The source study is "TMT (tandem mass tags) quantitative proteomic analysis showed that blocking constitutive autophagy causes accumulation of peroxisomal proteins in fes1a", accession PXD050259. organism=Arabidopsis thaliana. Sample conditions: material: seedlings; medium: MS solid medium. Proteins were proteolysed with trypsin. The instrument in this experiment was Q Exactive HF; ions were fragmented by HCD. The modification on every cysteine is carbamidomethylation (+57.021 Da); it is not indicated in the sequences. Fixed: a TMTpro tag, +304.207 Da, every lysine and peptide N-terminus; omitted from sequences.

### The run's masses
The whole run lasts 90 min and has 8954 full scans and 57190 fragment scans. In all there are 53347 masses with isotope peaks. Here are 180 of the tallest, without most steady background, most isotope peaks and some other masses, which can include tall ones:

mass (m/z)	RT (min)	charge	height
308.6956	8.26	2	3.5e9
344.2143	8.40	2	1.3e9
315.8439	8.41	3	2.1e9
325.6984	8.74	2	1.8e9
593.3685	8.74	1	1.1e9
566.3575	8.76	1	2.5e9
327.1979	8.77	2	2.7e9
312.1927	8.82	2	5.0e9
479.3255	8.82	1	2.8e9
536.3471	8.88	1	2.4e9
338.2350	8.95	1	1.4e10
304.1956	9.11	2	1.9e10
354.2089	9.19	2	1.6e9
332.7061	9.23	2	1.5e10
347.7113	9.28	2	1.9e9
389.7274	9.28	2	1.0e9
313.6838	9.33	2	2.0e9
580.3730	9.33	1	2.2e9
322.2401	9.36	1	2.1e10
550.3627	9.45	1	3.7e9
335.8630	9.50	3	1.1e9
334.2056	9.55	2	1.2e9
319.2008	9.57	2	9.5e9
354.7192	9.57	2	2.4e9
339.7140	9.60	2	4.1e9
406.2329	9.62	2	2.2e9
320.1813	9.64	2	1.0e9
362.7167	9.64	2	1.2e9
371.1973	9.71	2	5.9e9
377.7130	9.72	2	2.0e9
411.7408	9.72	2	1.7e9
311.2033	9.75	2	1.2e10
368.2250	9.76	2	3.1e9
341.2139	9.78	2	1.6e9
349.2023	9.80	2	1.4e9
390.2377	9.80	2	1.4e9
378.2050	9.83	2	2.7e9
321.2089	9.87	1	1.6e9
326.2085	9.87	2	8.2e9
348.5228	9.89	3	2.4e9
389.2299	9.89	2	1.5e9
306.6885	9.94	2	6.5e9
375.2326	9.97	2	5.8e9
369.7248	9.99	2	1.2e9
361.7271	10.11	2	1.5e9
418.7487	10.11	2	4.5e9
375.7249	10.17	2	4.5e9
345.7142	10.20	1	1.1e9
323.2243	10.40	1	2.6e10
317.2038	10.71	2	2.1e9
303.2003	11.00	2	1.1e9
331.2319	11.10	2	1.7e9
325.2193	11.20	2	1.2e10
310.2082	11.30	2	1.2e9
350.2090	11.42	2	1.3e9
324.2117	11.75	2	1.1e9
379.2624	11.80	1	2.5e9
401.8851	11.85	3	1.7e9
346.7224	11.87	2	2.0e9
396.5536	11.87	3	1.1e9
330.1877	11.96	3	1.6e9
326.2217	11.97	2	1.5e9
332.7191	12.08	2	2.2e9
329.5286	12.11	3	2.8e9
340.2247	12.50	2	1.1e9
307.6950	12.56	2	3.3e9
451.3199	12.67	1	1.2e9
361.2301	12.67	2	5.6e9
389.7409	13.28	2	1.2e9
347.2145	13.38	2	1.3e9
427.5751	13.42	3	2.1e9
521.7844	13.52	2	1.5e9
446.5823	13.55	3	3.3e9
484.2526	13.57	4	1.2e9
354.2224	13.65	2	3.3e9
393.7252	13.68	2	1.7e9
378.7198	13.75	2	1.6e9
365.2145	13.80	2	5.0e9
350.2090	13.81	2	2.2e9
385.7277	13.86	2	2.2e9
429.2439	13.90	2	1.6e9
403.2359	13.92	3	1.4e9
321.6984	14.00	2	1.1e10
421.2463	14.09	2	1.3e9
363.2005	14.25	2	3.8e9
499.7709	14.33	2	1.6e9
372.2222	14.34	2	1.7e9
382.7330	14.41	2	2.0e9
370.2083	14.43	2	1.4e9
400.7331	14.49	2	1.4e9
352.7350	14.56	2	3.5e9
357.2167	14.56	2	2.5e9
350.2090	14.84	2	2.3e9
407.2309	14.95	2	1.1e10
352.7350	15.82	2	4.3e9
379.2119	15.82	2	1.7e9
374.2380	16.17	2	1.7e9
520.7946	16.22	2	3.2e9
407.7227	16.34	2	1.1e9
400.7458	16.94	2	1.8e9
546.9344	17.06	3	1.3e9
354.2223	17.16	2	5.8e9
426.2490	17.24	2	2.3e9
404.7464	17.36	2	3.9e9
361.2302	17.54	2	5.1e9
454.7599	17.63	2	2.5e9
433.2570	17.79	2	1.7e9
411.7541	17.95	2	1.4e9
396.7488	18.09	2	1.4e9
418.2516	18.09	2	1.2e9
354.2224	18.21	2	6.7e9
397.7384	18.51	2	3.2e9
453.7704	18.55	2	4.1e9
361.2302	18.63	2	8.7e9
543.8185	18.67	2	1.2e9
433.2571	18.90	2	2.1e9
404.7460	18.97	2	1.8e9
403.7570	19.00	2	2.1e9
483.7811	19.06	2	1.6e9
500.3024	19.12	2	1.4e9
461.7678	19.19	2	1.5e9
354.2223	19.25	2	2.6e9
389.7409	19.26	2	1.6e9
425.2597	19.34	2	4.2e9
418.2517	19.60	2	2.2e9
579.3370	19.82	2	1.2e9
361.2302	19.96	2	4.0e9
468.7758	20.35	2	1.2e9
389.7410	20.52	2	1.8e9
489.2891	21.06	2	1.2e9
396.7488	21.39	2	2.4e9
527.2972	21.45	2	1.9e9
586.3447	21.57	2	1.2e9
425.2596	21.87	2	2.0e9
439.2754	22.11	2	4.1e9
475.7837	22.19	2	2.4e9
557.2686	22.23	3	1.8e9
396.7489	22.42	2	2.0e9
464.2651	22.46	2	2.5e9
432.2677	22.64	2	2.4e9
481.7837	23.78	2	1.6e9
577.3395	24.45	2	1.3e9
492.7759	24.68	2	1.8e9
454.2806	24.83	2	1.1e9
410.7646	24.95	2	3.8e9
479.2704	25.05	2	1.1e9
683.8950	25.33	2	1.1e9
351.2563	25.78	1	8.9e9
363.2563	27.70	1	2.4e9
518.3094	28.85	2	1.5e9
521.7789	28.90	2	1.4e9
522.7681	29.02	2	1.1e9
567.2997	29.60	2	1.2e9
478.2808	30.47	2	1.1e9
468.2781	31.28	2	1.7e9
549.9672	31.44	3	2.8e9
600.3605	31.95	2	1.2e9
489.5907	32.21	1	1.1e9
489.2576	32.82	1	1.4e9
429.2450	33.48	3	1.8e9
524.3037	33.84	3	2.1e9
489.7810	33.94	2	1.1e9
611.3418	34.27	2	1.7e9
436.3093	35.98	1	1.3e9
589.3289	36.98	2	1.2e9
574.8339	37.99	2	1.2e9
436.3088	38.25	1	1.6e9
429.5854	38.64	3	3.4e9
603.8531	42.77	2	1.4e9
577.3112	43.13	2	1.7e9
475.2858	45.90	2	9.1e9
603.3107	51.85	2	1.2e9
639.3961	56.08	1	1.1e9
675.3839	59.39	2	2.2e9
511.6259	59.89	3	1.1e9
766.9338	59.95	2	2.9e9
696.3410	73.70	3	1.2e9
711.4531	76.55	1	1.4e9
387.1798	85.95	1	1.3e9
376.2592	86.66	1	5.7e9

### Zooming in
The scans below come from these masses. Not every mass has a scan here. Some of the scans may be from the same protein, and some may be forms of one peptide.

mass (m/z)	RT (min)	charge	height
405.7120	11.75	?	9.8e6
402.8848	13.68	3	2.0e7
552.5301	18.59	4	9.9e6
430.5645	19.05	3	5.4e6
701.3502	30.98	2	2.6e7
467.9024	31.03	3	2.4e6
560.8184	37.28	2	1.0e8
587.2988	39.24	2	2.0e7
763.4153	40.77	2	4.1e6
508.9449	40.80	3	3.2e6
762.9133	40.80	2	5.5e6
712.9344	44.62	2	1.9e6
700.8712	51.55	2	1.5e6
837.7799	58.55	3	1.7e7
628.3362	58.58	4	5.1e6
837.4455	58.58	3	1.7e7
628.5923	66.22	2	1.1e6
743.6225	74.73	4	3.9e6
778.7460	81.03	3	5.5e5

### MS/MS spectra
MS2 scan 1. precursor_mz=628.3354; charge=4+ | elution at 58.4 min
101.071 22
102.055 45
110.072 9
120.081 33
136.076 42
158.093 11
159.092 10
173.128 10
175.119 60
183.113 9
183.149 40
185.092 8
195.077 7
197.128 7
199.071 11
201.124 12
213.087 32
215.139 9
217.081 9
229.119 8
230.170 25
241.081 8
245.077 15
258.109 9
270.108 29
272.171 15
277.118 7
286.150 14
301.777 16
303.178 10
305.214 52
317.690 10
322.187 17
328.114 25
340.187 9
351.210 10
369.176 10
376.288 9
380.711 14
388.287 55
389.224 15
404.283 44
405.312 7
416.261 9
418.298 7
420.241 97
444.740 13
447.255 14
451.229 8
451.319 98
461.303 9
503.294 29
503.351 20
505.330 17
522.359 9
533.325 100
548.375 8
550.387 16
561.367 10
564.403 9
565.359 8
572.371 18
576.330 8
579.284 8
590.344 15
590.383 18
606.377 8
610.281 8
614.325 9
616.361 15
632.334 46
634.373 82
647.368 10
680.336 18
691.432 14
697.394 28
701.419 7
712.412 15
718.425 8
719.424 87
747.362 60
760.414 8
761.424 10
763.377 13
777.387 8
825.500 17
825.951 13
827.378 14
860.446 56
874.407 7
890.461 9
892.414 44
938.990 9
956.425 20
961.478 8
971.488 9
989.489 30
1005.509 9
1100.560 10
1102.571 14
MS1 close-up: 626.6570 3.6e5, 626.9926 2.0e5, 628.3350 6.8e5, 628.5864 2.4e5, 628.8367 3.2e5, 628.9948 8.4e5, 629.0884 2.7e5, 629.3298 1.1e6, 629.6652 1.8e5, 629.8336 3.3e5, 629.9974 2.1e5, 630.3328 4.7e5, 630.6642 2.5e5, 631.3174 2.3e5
Peptide: DITPDDKQELDESLQR (prob. 99%)
Source protein: Phosphoenolpyruvate carboxylase 3 (PPC3, Q84VW9)
Assigned peaks: 101.071 [Imm-Q]; 102.055 [Imm-E]; 158.093 [y1-NH3]; 175.119 [y1]; 286.150 [y2-NH3]; 303.178 [y2]; 305.214 [intact tag]; 328.114 [int(PDD)]; 416.261 [y3]; 420.241 [b1]; 503.294 [y4]; 505.330 [a2]; 533.325 [b2]; 606.377 [a3]; 614.325 [y5-H2O]; 616.361 [b3-H2O]; 632.334 [y5]; 634.373 [b3]; 697.394 [b7++]; 747.362 [y6]; 760.414 [int(PDDK)]; 761.424 [b8++]; 825.951 [b9++]; 860.446 [y7]; 890.461 [y12++]; 938.990 [y13++]; 961.478 [b6]; 989.489 [y8]
Apparently also in the isolation window: VVSEPIEM[Oxidation]TQEFR, charge 3, m/z 629.00; its peaks: 322.187 [y2]; 451.229 [y3]; 503.351 [b2]; 579.284 [y4]; 590.383 [b3]; 680.336 [y5]; 719.424 [b4]

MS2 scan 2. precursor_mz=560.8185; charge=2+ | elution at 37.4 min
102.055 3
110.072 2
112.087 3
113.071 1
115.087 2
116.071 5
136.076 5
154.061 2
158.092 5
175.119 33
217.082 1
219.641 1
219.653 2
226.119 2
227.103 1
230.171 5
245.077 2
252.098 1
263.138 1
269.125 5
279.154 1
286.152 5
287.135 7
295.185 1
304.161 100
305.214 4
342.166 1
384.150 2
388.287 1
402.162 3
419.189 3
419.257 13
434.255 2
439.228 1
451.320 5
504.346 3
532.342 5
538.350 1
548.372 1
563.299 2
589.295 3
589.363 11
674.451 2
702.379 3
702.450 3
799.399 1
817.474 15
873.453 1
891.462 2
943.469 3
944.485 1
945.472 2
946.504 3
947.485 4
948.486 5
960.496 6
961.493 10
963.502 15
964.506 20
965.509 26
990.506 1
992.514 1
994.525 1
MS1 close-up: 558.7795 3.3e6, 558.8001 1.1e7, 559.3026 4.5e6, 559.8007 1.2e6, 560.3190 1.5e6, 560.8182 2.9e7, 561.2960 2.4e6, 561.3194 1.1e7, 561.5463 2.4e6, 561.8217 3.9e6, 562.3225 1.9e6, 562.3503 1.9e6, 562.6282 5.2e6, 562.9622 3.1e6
Peptide: NIGIDER (prob. 99%)
Source protein: Phosphoenolpyruvate carboxylase 3 (PPC3, Q84VW9)
Assigned peaks: 102.055 [Imm-E]; 112.087 [Imm-R-NH3]; 158.092 [y1-NH3]; 175.119 [y1]; 217.082 [int(DE-CO)]; 245.077 [int(DE)]; 286.152 [y2-H2O]; 287.135 [y2-NH3]; 304.161 [y2]; 305.214 [intact tag]; 402.162 [y3-NH3]; 419.189 [y3]; 419.257 [b1]; 504.346 [a2]; 532.342 [b2]; 589.295 [y5]; 589.363 [b3]; 674.451 [a4]; 702.379 [y6]; 702.450 [b4]; 817.474 [b5]

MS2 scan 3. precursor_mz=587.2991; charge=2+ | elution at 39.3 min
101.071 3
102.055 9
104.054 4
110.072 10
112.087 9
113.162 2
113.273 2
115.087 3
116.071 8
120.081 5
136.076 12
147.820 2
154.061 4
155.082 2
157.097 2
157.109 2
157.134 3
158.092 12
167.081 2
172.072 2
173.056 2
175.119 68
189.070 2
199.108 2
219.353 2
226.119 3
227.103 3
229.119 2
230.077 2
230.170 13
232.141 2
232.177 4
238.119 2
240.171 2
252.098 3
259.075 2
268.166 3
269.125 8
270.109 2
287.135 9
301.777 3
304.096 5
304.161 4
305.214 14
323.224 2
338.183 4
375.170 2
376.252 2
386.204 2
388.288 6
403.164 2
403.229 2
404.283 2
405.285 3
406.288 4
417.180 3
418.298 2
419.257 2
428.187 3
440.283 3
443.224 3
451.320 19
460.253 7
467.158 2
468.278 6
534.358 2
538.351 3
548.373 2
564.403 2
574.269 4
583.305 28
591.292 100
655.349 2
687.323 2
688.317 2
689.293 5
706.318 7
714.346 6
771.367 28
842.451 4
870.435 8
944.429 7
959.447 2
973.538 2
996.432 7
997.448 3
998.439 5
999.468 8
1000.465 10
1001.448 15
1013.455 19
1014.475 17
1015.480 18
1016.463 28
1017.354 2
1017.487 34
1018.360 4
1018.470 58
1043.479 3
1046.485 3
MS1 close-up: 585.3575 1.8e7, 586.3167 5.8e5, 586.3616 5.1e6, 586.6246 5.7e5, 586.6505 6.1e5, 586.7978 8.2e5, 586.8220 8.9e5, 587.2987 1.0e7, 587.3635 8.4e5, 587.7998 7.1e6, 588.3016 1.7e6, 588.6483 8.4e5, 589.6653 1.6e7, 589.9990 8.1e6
Peptide: YDMGVER (prob. 99%)
Source protein: NADH dehydrogenase [ubiquinone] 1 alpha subcomplex subunit 2 (At5g47890, Q9FIJ2)
Assigned peaks: 102.055 [Imm-E]; 104.054 [Imm-M]; 112.087 [Imm-R-NH3]; 136.076 [Imm-Y]; 157.097 [int(GV)]; 157.109 [y1-H2O]; 158.092 [y1-NH3]; 175.119 [y1]; 189.070 [int(MG)]; 229.119 [int(VE)]; 287.135 [y2-NH3]; 304.096 [int(DMG)]; 304.161 [y2]; 305.214 [intact tag]; 386.204 [y3-NH3]; 403.164 [int(DMGV)]; 403.229 [y3]; 417.180 [int(MGVE)]; 440.283 [a1]; 443.224 [y4-NH3]; 460.253 [y4]; 468.278 [b1]; 574.269 [y5-NH3]; 583.305 [b2]; 591.292 [y5]; 689.293 [y6-NH3]; 706.318 [y6]; 714.346 [b3]; 771.367 [b4]; 870.435 [b5]

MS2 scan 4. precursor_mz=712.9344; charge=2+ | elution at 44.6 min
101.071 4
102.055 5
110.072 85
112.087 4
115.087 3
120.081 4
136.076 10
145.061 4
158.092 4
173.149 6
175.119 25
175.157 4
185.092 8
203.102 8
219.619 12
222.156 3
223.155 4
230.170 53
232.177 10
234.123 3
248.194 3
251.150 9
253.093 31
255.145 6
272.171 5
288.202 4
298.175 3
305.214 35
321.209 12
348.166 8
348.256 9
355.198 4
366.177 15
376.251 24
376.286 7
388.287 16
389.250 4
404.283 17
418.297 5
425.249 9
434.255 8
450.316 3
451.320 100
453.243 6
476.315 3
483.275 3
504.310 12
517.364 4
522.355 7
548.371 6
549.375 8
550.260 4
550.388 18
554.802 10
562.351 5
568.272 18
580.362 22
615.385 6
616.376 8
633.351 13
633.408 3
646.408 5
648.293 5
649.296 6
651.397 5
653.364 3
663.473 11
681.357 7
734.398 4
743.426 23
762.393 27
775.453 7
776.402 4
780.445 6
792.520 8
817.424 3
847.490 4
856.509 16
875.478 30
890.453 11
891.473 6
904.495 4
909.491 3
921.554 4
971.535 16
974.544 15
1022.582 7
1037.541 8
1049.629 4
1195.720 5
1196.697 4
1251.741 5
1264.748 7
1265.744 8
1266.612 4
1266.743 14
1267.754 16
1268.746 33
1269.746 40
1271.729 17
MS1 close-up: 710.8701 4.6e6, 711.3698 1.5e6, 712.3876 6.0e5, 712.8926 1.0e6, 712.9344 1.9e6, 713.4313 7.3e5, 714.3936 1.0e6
Peptide: AQEELVK (prob. 99%)
Source protein: Phosphoenolpyruvate carboxylase 3 (PPC3, Q84VW9) (or a close relative)
Assigned peaks: 101.071 [Imm-Q]; 102.055 [Imm-E]; 305.214 [intact tag]; 348.256 [a1]; 376.251 [b1]; 451.320 [y1]; 476.315 [a2]; 504.310 [b2]; 550.388 [y2]; 633.351 [b3]; 663.473 [y3]; 734.398 [a4]; 762.393 [b4]; 792.520 [y4]; 875.478 [b5]; 921.554 [y5]; 974.544 [b6]

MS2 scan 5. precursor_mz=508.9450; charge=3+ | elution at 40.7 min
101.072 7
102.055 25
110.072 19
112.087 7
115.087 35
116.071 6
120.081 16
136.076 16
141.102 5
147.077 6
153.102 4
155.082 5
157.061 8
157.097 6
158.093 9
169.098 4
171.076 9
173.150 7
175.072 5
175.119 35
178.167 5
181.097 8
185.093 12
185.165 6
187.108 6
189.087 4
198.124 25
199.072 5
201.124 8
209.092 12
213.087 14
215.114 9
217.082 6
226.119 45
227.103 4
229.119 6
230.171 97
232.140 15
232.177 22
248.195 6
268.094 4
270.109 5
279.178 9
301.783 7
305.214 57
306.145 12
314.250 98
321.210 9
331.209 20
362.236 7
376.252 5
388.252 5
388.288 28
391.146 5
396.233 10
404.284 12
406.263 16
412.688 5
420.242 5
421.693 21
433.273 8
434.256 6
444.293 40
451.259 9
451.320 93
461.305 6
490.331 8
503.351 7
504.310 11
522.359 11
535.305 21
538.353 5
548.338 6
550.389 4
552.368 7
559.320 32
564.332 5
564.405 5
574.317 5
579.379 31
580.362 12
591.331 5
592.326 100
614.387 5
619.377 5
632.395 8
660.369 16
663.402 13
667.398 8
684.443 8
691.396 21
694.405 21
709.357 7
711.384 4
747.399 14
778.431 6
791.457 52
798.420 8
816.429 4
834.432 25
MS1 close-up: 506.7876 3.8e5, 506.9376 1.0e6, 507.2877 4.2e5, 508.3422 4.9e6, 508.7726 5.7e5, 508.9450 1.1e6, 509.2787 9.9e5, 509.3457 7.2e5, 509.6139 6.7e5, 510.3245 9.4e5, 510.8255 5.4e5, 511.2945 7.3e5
Peptide: TEGVSSTDIVGR (prob. 99%)
Source protein: Ethanolamine-phosphate cytidylyltransferase (PECT1, Q9ZVI9)
Assigned peaks: 102.055 [Imm-E]; 112.087 [Imm-R-NH3]; 158.093 [y1-NH3]; 175.119 [y1]; 215.114 [y2-NH3]; 232.140 [y2]; 305.214 [intact tag]; 331.209 [y3]; 391.146 [int(SSTD)]; 406.263 [b1]; 444.293 [y4]; 535.305 [b2]; 559.320 [y5]; 564.332 [a3]; 574.317 [b3-H2O]; 592.326 [b3]; 660.369 [y6]; 663.402 [a4]; 691.396 [b4]; 747.399 [y7]; 778.431 [b5]; 816.429 [y8-H2O]; 834.432 [y8]

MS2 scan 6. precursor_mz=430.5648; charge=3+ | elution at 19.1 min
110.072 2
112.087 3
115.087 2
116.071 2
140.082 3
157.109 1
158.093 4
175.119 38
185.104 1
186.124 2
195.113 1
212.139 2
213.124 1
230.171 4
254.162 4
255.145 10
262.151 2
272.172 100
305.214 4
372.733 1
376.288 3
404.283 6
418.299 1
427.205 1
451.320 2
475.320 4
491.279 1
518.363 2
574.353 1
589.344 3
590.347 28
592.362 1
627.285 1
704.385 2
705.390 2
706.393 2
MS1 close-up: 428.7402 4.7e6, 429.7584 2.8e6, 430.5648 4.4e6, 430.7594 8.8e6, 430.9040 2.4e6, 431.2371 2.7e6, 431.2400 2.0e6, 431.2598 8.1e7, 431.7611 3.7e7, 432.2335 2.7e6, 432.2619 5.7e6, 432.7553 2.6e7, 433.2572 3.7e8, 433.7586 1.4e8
Peptide: ISSAAEHDR (prob. 99%)
Source protein: F13K23.10 protein (F13K23.10, Q9LPW5)
Assigned peaks: 110.072 [Imm-H]; 112.087 [Imm-R-NH3]; 157.109 [y1-H2O]; 158.093 [y1-NH3]; 175.119 [y1]; 305.214 [intact tag]; 418.299 [b1]; 427.205 [y3]; 574.353 [b3-H2O]; 592.362 [b3]; 627.285 [y5]

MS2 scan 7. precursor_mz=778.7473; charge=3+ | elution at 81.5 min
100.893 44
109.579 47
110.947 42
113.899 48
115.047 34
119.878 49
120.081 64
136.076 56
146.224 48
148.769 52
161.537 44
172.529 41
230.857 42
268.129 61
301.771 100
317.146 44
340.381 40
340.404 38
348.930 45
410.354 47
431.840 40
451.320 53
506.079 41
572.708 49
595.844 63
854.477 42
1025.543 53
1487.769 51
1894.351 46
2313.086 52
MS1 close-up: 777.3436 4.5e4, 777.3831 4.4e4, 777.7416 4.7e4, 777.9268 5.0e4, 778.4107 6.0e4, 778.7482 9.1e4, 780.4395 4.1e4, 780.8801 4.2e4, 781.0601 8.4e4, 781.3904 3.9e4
Peptide: unknown

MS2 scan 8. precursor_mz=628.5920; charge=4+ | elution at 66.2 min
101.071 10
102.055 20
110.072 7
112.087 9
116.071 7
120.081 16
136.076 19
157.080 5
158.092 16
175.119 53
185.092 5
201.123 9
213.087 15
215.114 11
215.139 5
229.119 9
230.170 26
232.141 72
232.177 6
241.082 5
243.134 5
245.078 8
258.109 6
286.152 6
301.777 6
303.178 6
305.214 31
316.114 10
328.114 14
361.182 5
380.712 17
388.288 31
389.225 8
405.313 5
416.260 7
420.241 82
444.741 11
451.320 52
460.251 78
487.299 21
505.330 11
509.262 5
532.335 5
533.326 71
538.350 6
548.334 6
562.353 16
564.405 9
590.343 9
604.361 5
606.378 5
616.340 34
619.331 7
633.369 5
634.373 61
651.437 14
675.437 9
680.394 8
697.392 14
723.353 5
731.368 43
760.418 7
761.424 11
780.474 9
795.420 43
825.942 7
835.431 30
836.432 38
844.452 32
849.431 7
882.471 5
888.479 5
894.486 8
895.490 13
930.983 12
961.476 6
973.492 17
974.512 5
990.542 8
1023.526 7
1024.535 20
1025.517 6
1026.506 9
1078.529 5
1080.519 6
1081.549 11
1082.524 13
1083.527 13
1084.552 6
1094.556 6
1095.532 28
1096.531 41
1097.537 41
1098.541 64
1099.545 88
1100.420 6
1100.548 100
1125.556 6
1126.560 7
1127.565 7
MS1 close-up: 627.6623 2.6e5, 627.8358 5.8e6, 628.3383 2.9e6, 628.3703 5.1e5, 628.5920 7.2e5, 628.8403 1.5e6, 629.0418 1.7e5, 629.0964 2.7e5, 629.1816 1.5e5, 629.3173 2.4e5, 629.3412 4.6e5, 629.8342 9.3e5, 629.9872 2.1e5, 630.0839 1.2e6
Peptide: DITPDDKQELDESLQR via the M+1 peak (prob. 90%)
Source protein: Phosphoenolpyruvate carboxylase 3 (PPC3, Q84VW9)
Assigned peaks: 101.071 [Imm-Q]; 102.055 [Imm-E]; 112.087 [Imm-R-NH3]; 158.092 [y1-NH3]; 175.119 [y1]; 286.152 [y2-NH3]; 303.178 [y2]; 305.214 [intact tag]; 328.114 [int(PDD)]; 416.260 [y3]; 420.241 [b1]; 505.330 [a2]; 533.326 [b2]; 606.378 [a3]; 634.373 [b3]; 697.392 [b7++]; 760.418 [int(PDDK)]; 761.424 [b8++]; 825.942 [b9++]; 888.479 [int(PDDKQ)]; 930.983 [b11-H2O++]; 961.476 [b6]; 1099.545 [y9-H2O]; 1100.548 [y9-H2O iso1]

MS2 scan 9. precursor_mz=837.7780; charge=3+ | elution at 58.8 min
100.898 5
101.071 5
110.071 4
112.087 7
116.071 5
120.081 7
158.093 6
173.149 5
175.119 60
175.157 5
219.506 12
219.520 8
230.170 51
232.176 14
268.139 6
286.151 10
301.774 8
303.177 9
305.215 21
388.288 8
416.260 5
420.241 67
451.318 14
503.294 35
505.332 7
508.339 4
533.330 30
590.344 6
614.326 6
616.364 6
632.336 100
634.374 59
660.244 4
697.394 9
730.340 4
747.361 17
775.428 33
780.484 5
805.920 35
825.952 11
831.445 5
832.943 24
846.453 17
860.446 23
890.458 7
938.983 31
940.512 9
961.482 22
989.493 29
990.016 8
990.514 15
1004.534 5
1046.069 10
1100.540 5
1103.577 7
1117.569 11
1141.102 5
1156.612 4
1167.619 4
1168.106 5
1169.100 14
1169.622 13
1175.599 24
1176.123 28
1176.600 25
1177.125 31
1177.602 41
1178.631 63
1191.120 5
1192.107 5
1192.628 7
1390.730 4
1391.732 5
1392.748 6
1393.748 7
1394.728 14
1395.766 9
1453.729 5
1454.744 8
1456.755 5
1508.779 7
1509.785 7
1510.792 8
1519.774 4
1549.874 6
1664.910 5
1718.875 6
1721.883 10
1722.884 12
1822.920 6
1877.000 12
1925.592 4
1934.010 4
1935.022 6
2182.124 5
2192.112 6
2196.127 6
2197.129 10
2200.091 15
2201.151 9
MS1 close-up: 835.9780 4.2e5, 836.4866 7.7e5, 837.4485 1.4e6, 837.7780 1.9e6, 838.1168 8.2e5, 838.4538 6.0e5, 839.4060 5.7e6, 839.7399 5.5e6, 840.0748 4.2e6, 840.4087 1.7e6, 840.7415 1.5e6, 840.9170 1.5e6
Peptide: DITPDDKQELDESLQR via the M+1 peak (prob. 99%)
Source protein: Phosphoenolpyruvate carboxylase 3 (PPC3, Q84VW9)
Assigned peaks: 101.071 [Imm-Q]; 112.087 [Imm-R-NH3]; 158.093 [y1-NH3]; 175.119 [y1]; 286.151 [y2-NH3]; 303.177 [y2]; 305.215 [intact tag]; 416.260 [y3]; 420.241 [b1]; 503.294 [y4]; 505.332 [a2]; 533.330 [b2]; 614.326 [y5-H2O]; 616.364 [b3-H2O]; 632.336 [y5]; 634.374 [b3]; 697.394 [b7++]; 730.340 [y6-NH3]; 747.361 [y6]; 775.428 [y10++]; 825.952 [b9++]; 831.445 [precursor-H2O+++]; 832.943 [y11++]; 846.453 [b5]; 860.446 [y7]; 890.458 [y12++]; 938.983 [y13++]; 961.482 [b6]; 989.493 [y8]; 1004.534 [b12++]

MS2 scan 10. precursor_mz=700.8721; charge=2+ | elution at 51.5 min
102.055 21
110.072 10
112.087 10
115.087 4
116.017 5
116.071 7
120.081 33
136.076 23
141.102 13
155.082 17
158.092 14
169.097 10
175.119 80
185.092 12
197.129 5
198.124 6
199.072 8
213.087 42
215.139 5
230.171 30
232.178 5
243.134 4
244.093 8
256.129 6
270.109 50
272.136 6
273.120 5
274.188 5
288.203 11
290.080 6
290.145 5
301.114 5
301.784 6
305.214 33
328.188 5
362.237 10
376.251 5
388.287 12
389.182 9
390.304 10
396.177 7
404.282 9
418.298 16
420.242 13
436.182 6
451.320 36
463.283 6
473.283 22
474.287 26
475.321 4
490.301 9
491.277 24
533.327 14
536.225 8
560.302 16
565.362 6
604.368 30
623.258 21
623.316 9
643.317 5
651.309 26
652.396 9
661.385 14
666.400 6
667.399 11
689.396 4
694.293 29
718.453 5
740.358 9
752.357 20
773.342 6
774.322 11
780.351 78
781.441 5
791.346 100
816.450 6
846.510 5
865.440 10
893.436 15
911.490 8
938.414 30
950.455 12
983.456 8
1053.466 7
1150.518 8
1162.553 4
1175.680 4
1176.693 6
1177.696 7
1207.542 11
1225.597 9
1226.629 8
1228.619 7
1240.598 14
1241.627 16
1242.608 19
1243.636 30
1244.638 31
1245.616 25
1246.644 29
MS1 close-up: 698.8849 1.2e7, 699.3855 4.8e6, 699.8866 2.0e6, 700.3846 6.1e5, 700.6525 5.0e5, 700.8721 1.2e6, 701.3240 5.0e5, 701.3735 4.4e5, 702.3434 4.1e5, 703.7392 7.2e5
Peptide: INEISSYDR (prob. 40%) / anything else (prob. 60%)
Source protein: Ribosomal L18p/L5e family protein (At1g14205, F4HUG8), if the peptide is right
Assigned peaks: 102.055 [Imm-E]; 112.087 [Imm-R-NH3]; 136.076 [Imm-Y]; 158.092 [y1-NH3]; 175.119 [y1]; 272.136 [y2-H2O]; 273.120 [y2-NH3]; 290.145 [y2]; 305.214 [intact tag]; 390.304 [a1]; 418.298 [b1]; 436.182 [y3-NH3]; 661.385 [b3]; 740.358 [y6]; 983.456 [y8]; 1226.629 [b8]

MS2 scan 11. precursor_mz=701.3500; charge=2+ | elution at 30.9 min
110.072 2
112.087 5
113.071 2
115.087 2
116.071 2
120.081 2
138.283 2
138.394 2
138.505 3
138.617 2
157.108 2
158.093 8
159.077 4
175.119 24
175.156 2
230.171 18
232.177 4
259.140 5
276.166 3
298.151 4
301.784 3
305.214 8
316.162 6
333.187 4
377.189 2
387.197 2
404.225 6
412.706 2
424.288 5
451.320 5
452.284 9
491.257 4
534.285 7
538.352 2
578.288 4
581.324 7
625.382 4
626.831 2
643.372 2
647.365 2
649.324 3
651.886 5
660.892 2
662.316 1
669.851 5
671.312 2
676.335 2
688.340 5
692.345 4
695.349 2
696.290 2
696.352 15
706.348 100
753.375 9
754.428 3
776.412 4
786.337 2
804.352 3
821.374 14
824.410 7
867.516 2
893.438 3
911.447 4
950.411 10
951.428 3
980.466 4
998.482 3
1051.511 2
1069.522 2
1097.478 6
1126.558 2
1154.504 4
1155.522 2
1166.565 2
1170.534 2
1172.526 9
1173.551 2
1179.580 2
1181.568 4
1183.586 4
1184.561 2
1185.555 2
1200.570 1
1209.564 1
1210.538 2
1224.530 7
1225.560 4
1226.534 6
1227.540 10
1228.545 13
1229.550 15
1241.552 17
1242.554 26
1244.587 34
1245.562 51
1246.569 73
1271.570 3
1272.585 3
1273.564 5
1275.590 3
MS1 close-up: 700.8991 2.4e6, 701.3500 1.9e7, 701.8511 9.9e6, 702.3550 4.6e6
Peptide: FEDGASSAGTR (prob. 99%)
Source protein: Ethanolamine-phosphate cytidylyltransferase (PECT1, Q9ZVI9)
Assigned peaks: 112.087 [Imm-R-NH3]; 120.081 [Imm-F]; 157.108 [y1-H2O]; 158.093 [y1-NH3]; 175.119 [y1]; 259.140 [y2-NH3]; 276.166 [y2]; 305.214 [intact tag]; 316.162 [y3-NH3]; 333.187 [y3]; 387.197 [y4-NH3]; 404.225 [y4]; 424.288 [a1]; 452.284 [b1]; 491.257 [y5]; 578.288 [y6]; 581.324 [b2]; 649.324 [y7]; 688.340 [y8-H2O]; 692.345 [precursor-H2O++]; 696.352 [b3]; 706.348 [y8]; 753.375 [b4]; 804.352 [y9-NH3]; 821.374 [y9]; 824.410 [b5]; 893.438 [b6-H2O]; 911.447 [b6]; 950.411 [y10]; 980.466 [b7-H2O]; 998.482 [b7]; 1051.511 [b8-H2O]; 1069.522 [b8]; 1209.564 [b10-H2O]
Apparently also in the isolation window: NDIESSK, charge 2, m/z 700.90; its peaks: 451.320 [y1]; 534.285 [b2]; 538.352 [y2]; 625.382 [y3]; 647.365 [b3]; 754.428 [y4]; 776.412 [b4]; 867.516 [y5]

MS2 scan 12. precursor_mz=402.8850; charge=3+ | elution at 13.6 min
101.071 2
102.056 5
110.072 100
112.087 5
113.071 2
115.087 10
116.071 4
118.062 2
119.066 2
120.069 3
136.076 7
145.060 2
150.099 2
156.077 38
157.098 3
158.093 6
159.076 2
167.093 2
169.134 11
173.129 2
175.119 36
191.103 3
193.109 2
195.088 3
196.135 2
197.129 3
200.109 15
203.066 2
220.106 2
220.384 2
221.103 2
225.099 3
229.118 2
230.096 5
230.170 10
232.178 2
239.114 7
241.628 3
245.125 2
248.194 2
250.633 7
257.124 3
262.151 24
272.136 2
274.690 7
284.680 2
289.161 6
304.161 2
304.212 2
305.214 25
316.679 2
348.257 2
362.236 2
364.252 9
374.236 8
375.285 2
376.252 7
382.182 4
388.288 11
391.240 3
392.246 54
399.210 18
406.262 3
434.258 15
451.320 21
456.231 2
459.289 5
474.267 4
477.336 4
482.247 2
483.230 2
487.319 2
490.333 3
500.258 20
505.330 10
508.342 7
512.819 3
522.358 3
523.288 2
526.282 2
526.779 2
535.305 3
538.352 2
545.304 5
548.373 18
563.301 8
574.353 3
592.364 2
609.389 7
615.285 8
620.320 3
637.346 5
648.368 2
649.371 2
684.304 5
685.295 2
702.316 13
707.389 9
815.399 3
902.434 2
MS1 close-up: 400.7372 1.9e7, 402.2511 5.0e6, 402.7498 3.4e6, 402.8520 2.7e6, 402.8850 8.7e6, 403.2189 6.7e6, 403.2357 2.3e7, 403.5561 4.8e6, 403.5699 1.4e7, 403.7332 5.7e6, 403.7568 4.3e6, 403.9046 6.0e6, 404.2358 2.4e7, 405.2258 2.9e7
Peptide: SISDTHSR (prob. 99%)
Source protein: Ethanolamine-phosphate cytidylyltransferase (PECT1, Q9ZVI9)
Assigned peaks: 110.072 [Imm-H]; 112.087 [Imm-R-NH3]; 158.093 [y1-NH3]; 175.119 [y1]; 191.103 [y3-H2O++]; 200.109 [y3++]; 203.066 [int(SD)]; 221.103 [int(TH-H2O)]; 225.099 [int(HS)]; 239.114 [int(TH)]; 241.628 [y4-H2O++]; 245.125 [y2-NH3]; 250.633 [y4++]; 262.151 [y2]; 305.214 [intact tag]; 364.252 [a1]; 382.182 [y3-NH3]; 392.246 [b1]; 399.210 [y3]; 477.336 [a2]; 482.247 [y4-H2O]; 483.230 [y4-NH3]; 487.319 [b2-H2O]; 500.258 [y4]; 505.330 [b2]; 574.353 [b3-H2O]; 592.364 [b3]; 615.285 [y5]; 684.304 [y6-H2O]; 685.295 [y6-NH3]; 702.316 [y6]; 707.389 [b4]; 815.399 [y7]

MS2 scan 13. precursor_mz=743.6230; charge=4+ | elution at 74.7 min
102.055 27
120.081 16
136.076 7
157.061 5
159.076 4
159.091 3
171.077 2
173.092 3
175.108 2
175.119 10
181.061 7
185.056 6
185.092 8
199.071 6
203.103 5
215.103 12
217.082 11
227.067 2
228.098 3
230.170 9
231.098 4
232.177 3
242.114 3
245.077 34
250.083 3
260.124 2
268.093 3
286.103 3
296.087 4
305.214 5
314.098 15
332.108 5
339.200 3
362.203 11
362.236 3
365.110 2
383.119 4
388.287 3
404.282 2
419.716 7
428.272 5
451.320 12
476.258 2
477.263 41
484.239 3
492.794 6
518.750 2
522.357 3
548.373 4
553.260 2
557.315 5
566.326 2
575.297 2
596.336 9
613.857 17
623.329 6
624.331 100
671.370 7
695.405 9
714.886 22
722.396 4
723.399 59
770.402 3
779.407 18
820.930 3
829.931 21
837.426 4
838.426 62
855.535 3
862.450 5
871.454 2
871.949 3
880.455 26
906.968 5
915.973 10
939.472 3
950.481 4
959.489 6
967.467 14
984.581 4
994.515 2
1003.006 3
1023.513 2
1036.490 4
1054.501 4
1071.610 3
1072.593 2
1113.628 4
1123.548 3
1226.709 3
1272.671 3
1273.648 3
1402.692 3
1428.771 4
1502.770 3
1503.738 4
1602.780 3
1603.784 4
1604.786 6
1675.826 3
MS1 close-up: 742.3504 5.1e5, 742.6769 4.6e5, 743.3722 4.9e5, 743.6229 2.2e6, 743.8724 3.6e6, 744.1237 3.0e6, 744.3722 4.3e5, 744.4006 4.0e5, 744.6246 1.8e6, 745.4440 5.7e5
Peptide: GDFVDESSATTESDIEETFKR (prob. 99%)
Source protein: Phosphoenolpyruvate carboxylase 3 (PPC3, Q84VW9)
Assigned peaks: 102.055 [Imm-E]; 120.081 [Imm-F]; 159.076 [int(SA)]; 173.092 [int(AT)]; 175.108 [int(TT-CO)]; 175.119 [y1]; 185.092 [int(TT-H2O)]; 199.071 [int(ES-H2O)]; 203.103 [int(TT)]; 215.103 [int(VD)]; 217.082 [int(ES)]; 227.067 [int(DE-H2O)]; 231.098 [int(TE)]; 242.114 [int(SAT-H2O)]; 245.077 [int(DE)]; 260.124 [int(SAT)]; 305.214 [intact tag]; 314.098 [int(DES-H2O)]; 332.108 [int(DES)]; 362.236 [b1]; 428.272 [y4++]; 477.263 [b2]; 492.794 [y5++]; 557.315 [y6++]; 596.336 [a3]; 613.857 [y7++]; 624.331 [b3]; 671.370 [y8++]; 695.405 [a4]; 714.886 [y9++]; 723.399 [b4]; 770.402 [y10-H2O++]; 779.407 [y10++]; 820.930 [y11-H2O++]; 829.931 [y11++]; 838.426 [b5]; 855.535 [y4]; 871.454 [y12-H2O++]; 871.949 [y12-NH3++]; 880.455 [y12++]; 906.968 [y13-H2O++]; 915.973 [y13++]; 939.472 [a6]; 950.481 [y14-H2O++]; 959.489 [y14++]; 967.467 [b6]; 984.581 [y5]; 1003.006 [y15++]; 1036.490 [b7-H2O]; 1054.501 [b7]; 1113.628 [y6]; 1226.709 [y7]; 1428.771 [y9]

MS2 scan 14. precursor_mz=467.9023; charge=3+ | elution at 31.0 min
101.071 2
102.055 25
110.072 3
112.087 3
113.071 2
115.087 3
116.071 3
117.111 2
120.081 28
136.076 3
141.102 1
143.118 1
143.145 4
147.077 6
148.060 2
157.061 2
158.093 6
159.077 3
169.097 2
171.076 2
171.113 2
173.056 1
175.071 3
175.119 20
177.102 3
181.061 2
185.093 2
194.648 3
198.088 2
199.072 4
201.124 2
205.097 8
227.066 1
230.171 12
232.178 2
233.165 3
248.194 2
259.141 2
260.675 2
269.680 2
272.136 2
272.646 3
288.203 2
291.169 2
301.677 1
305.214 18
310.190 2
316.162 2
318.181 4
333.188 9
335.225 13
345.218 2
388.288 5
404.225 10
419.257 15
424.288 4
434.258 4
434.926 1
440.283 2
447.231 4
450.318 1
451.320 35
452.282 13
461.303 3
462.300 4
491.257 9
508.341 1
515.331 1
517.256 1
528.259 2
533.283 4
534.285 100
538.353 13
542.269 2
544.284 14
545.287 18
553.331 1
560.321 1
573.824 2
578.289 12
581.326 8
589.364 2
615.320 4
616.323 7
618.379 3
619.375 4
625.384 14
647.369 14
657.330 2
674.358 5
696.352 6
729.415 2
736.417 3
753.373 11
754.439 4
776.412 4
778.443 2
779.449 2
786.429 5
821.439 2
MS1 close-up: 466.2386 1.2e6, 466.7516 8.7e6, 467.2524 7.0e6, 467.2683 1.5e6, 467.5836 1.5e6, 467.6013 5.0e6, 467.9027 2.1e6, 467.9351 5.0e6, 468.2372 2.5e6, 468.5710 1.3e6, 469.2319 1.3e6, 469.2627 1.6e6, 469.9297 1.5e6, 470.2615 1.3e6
The same neutral mass as scan 11, at another charge and at about the same time. The peaks in common include scan 11's b2, b3, b4, y1, y3, y4, y5 and y6.
Peptide: FEDGASSAGTR (prob. 99%)
Source protein: Ethanolamine-phosphate cytidylyltransferase (PECT1, Q9ZVI9)
Assigned peaks: 102.055 [Imm-E]; 112.087 [Imm-R-NH3]; 120.081 [Imm-F]; 158.093 [y1-NH3]; 175.119 [y1]; 259.141 [y2-NH3]; 305.214 [intact tag]; 316.162 [y3-NH3]; 333.188 [y3]; 404.225 [y4]; 424.288 [a1]; 452.282 [b1]; 491.257 [y5]; 553.331 [a2]; 578.289 [y6]; 581.326 [b2]; 696.352 [b3]; 753.373 [b4]

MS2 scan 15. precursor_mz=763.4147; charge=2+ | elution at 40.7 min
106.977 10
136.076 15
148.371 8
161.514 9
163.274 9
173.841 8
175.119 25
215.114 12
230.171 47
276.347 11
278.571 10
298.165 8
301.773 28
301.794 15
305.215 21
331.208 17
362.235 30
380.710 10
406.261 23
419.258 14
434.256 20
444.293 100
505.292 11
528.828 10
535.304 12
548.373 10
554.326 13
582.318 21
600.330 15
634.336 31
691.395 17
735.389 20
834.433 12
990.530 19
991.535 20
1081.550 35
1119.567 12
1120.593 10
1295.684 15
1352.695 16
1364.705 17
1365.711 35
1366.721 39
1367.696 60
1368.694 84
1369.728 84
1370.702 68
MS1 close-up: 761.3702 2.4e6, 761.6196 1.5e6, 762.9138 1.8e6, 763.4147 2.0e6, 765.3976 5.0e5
Peptide: TEGVSSTDIVGR via the M+1 peak (prob. 99%)
Source protein: Ethanolamine-phosphate cytidylyltransferase (PECT1, Q9ZVI9)
Assigned peaks: 175.119 [y1]; 215.114 [y2-NH3]; 305.215 [intact tag]; 331.208 [y3]; 406.261 [b1]; 444.293 [y4]; 535.304 [b2]; 691.395 [b4]; 834.433 [y8]; 990.530 [y10]; 991.535 [y10 iso1]; 1119.567 [y11]

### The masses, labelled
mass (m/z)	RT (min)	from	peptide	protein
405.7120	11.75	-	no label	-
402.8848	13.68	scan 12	SISDTHSR	PECT1
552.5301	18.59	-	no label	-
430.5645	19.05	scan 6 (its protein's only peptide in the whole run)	ISSAAEHDR	F13K23.10 (rests on one peptide)
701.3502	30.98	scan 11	FEDGASSAGTR	PECT1
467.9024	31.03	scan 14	FEDGASSAGTR	PECT1
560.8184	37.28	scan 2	NIGIDER	PPC3
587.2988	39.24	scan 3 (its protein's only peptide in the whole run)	YDMGVER	At5g47890 (rests on one peptide)
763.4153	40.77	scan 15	TEGVSSTDIVGR via the M+1 peak	PECT1
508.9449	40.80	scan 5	TEGVSSTDIVGR	PECT1
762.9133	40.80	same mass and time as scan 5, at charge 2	TEGVSSTDIVGR	PECT1
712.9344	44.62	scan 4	AQEELVK	PPC3 (or a close relative)
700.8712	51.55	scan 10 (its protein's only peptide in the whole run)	INEISSYDR (only a guess)	Ribosomal L18p/L5e family protein (F4HUG8), if the peptide is right (rests on one peptide)
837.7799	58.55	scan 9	DITPDDKQELDESLQR via the M+1 peak	PPC3
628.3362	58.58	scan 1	DITPDDKQELDESLQR	PPC3
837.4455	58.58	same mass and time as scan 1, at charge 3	DITPDDKQELDESLQR	PPC3
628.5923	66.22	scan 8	DITPDDKQELDESLQR via the M+1 peak	PPC3
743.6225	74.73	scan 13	GDFVDESSATTESDIEETFKR	PPC3
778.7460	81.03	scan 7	no label	-

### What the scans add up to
- Scans 1, 2, 4, 8, 9 and 13: 4 peptides of Phosphoenolpyruvate carboxylase 3 (PPC3, Q84VW9). These scans cover residues 125-145, 200-215, 265-271 and 617-623 of its 968 residues. 1 of the peptides could also come from a close relative.
- Scans 5, 11, 12, 14 and 15: 3 peptides of Ethanolamine-phosphate cytidylyltransferase (PECT1, Q9ZVI9). These scans cover residues 177-188, 197-204 and 220-230 of its 421 residues.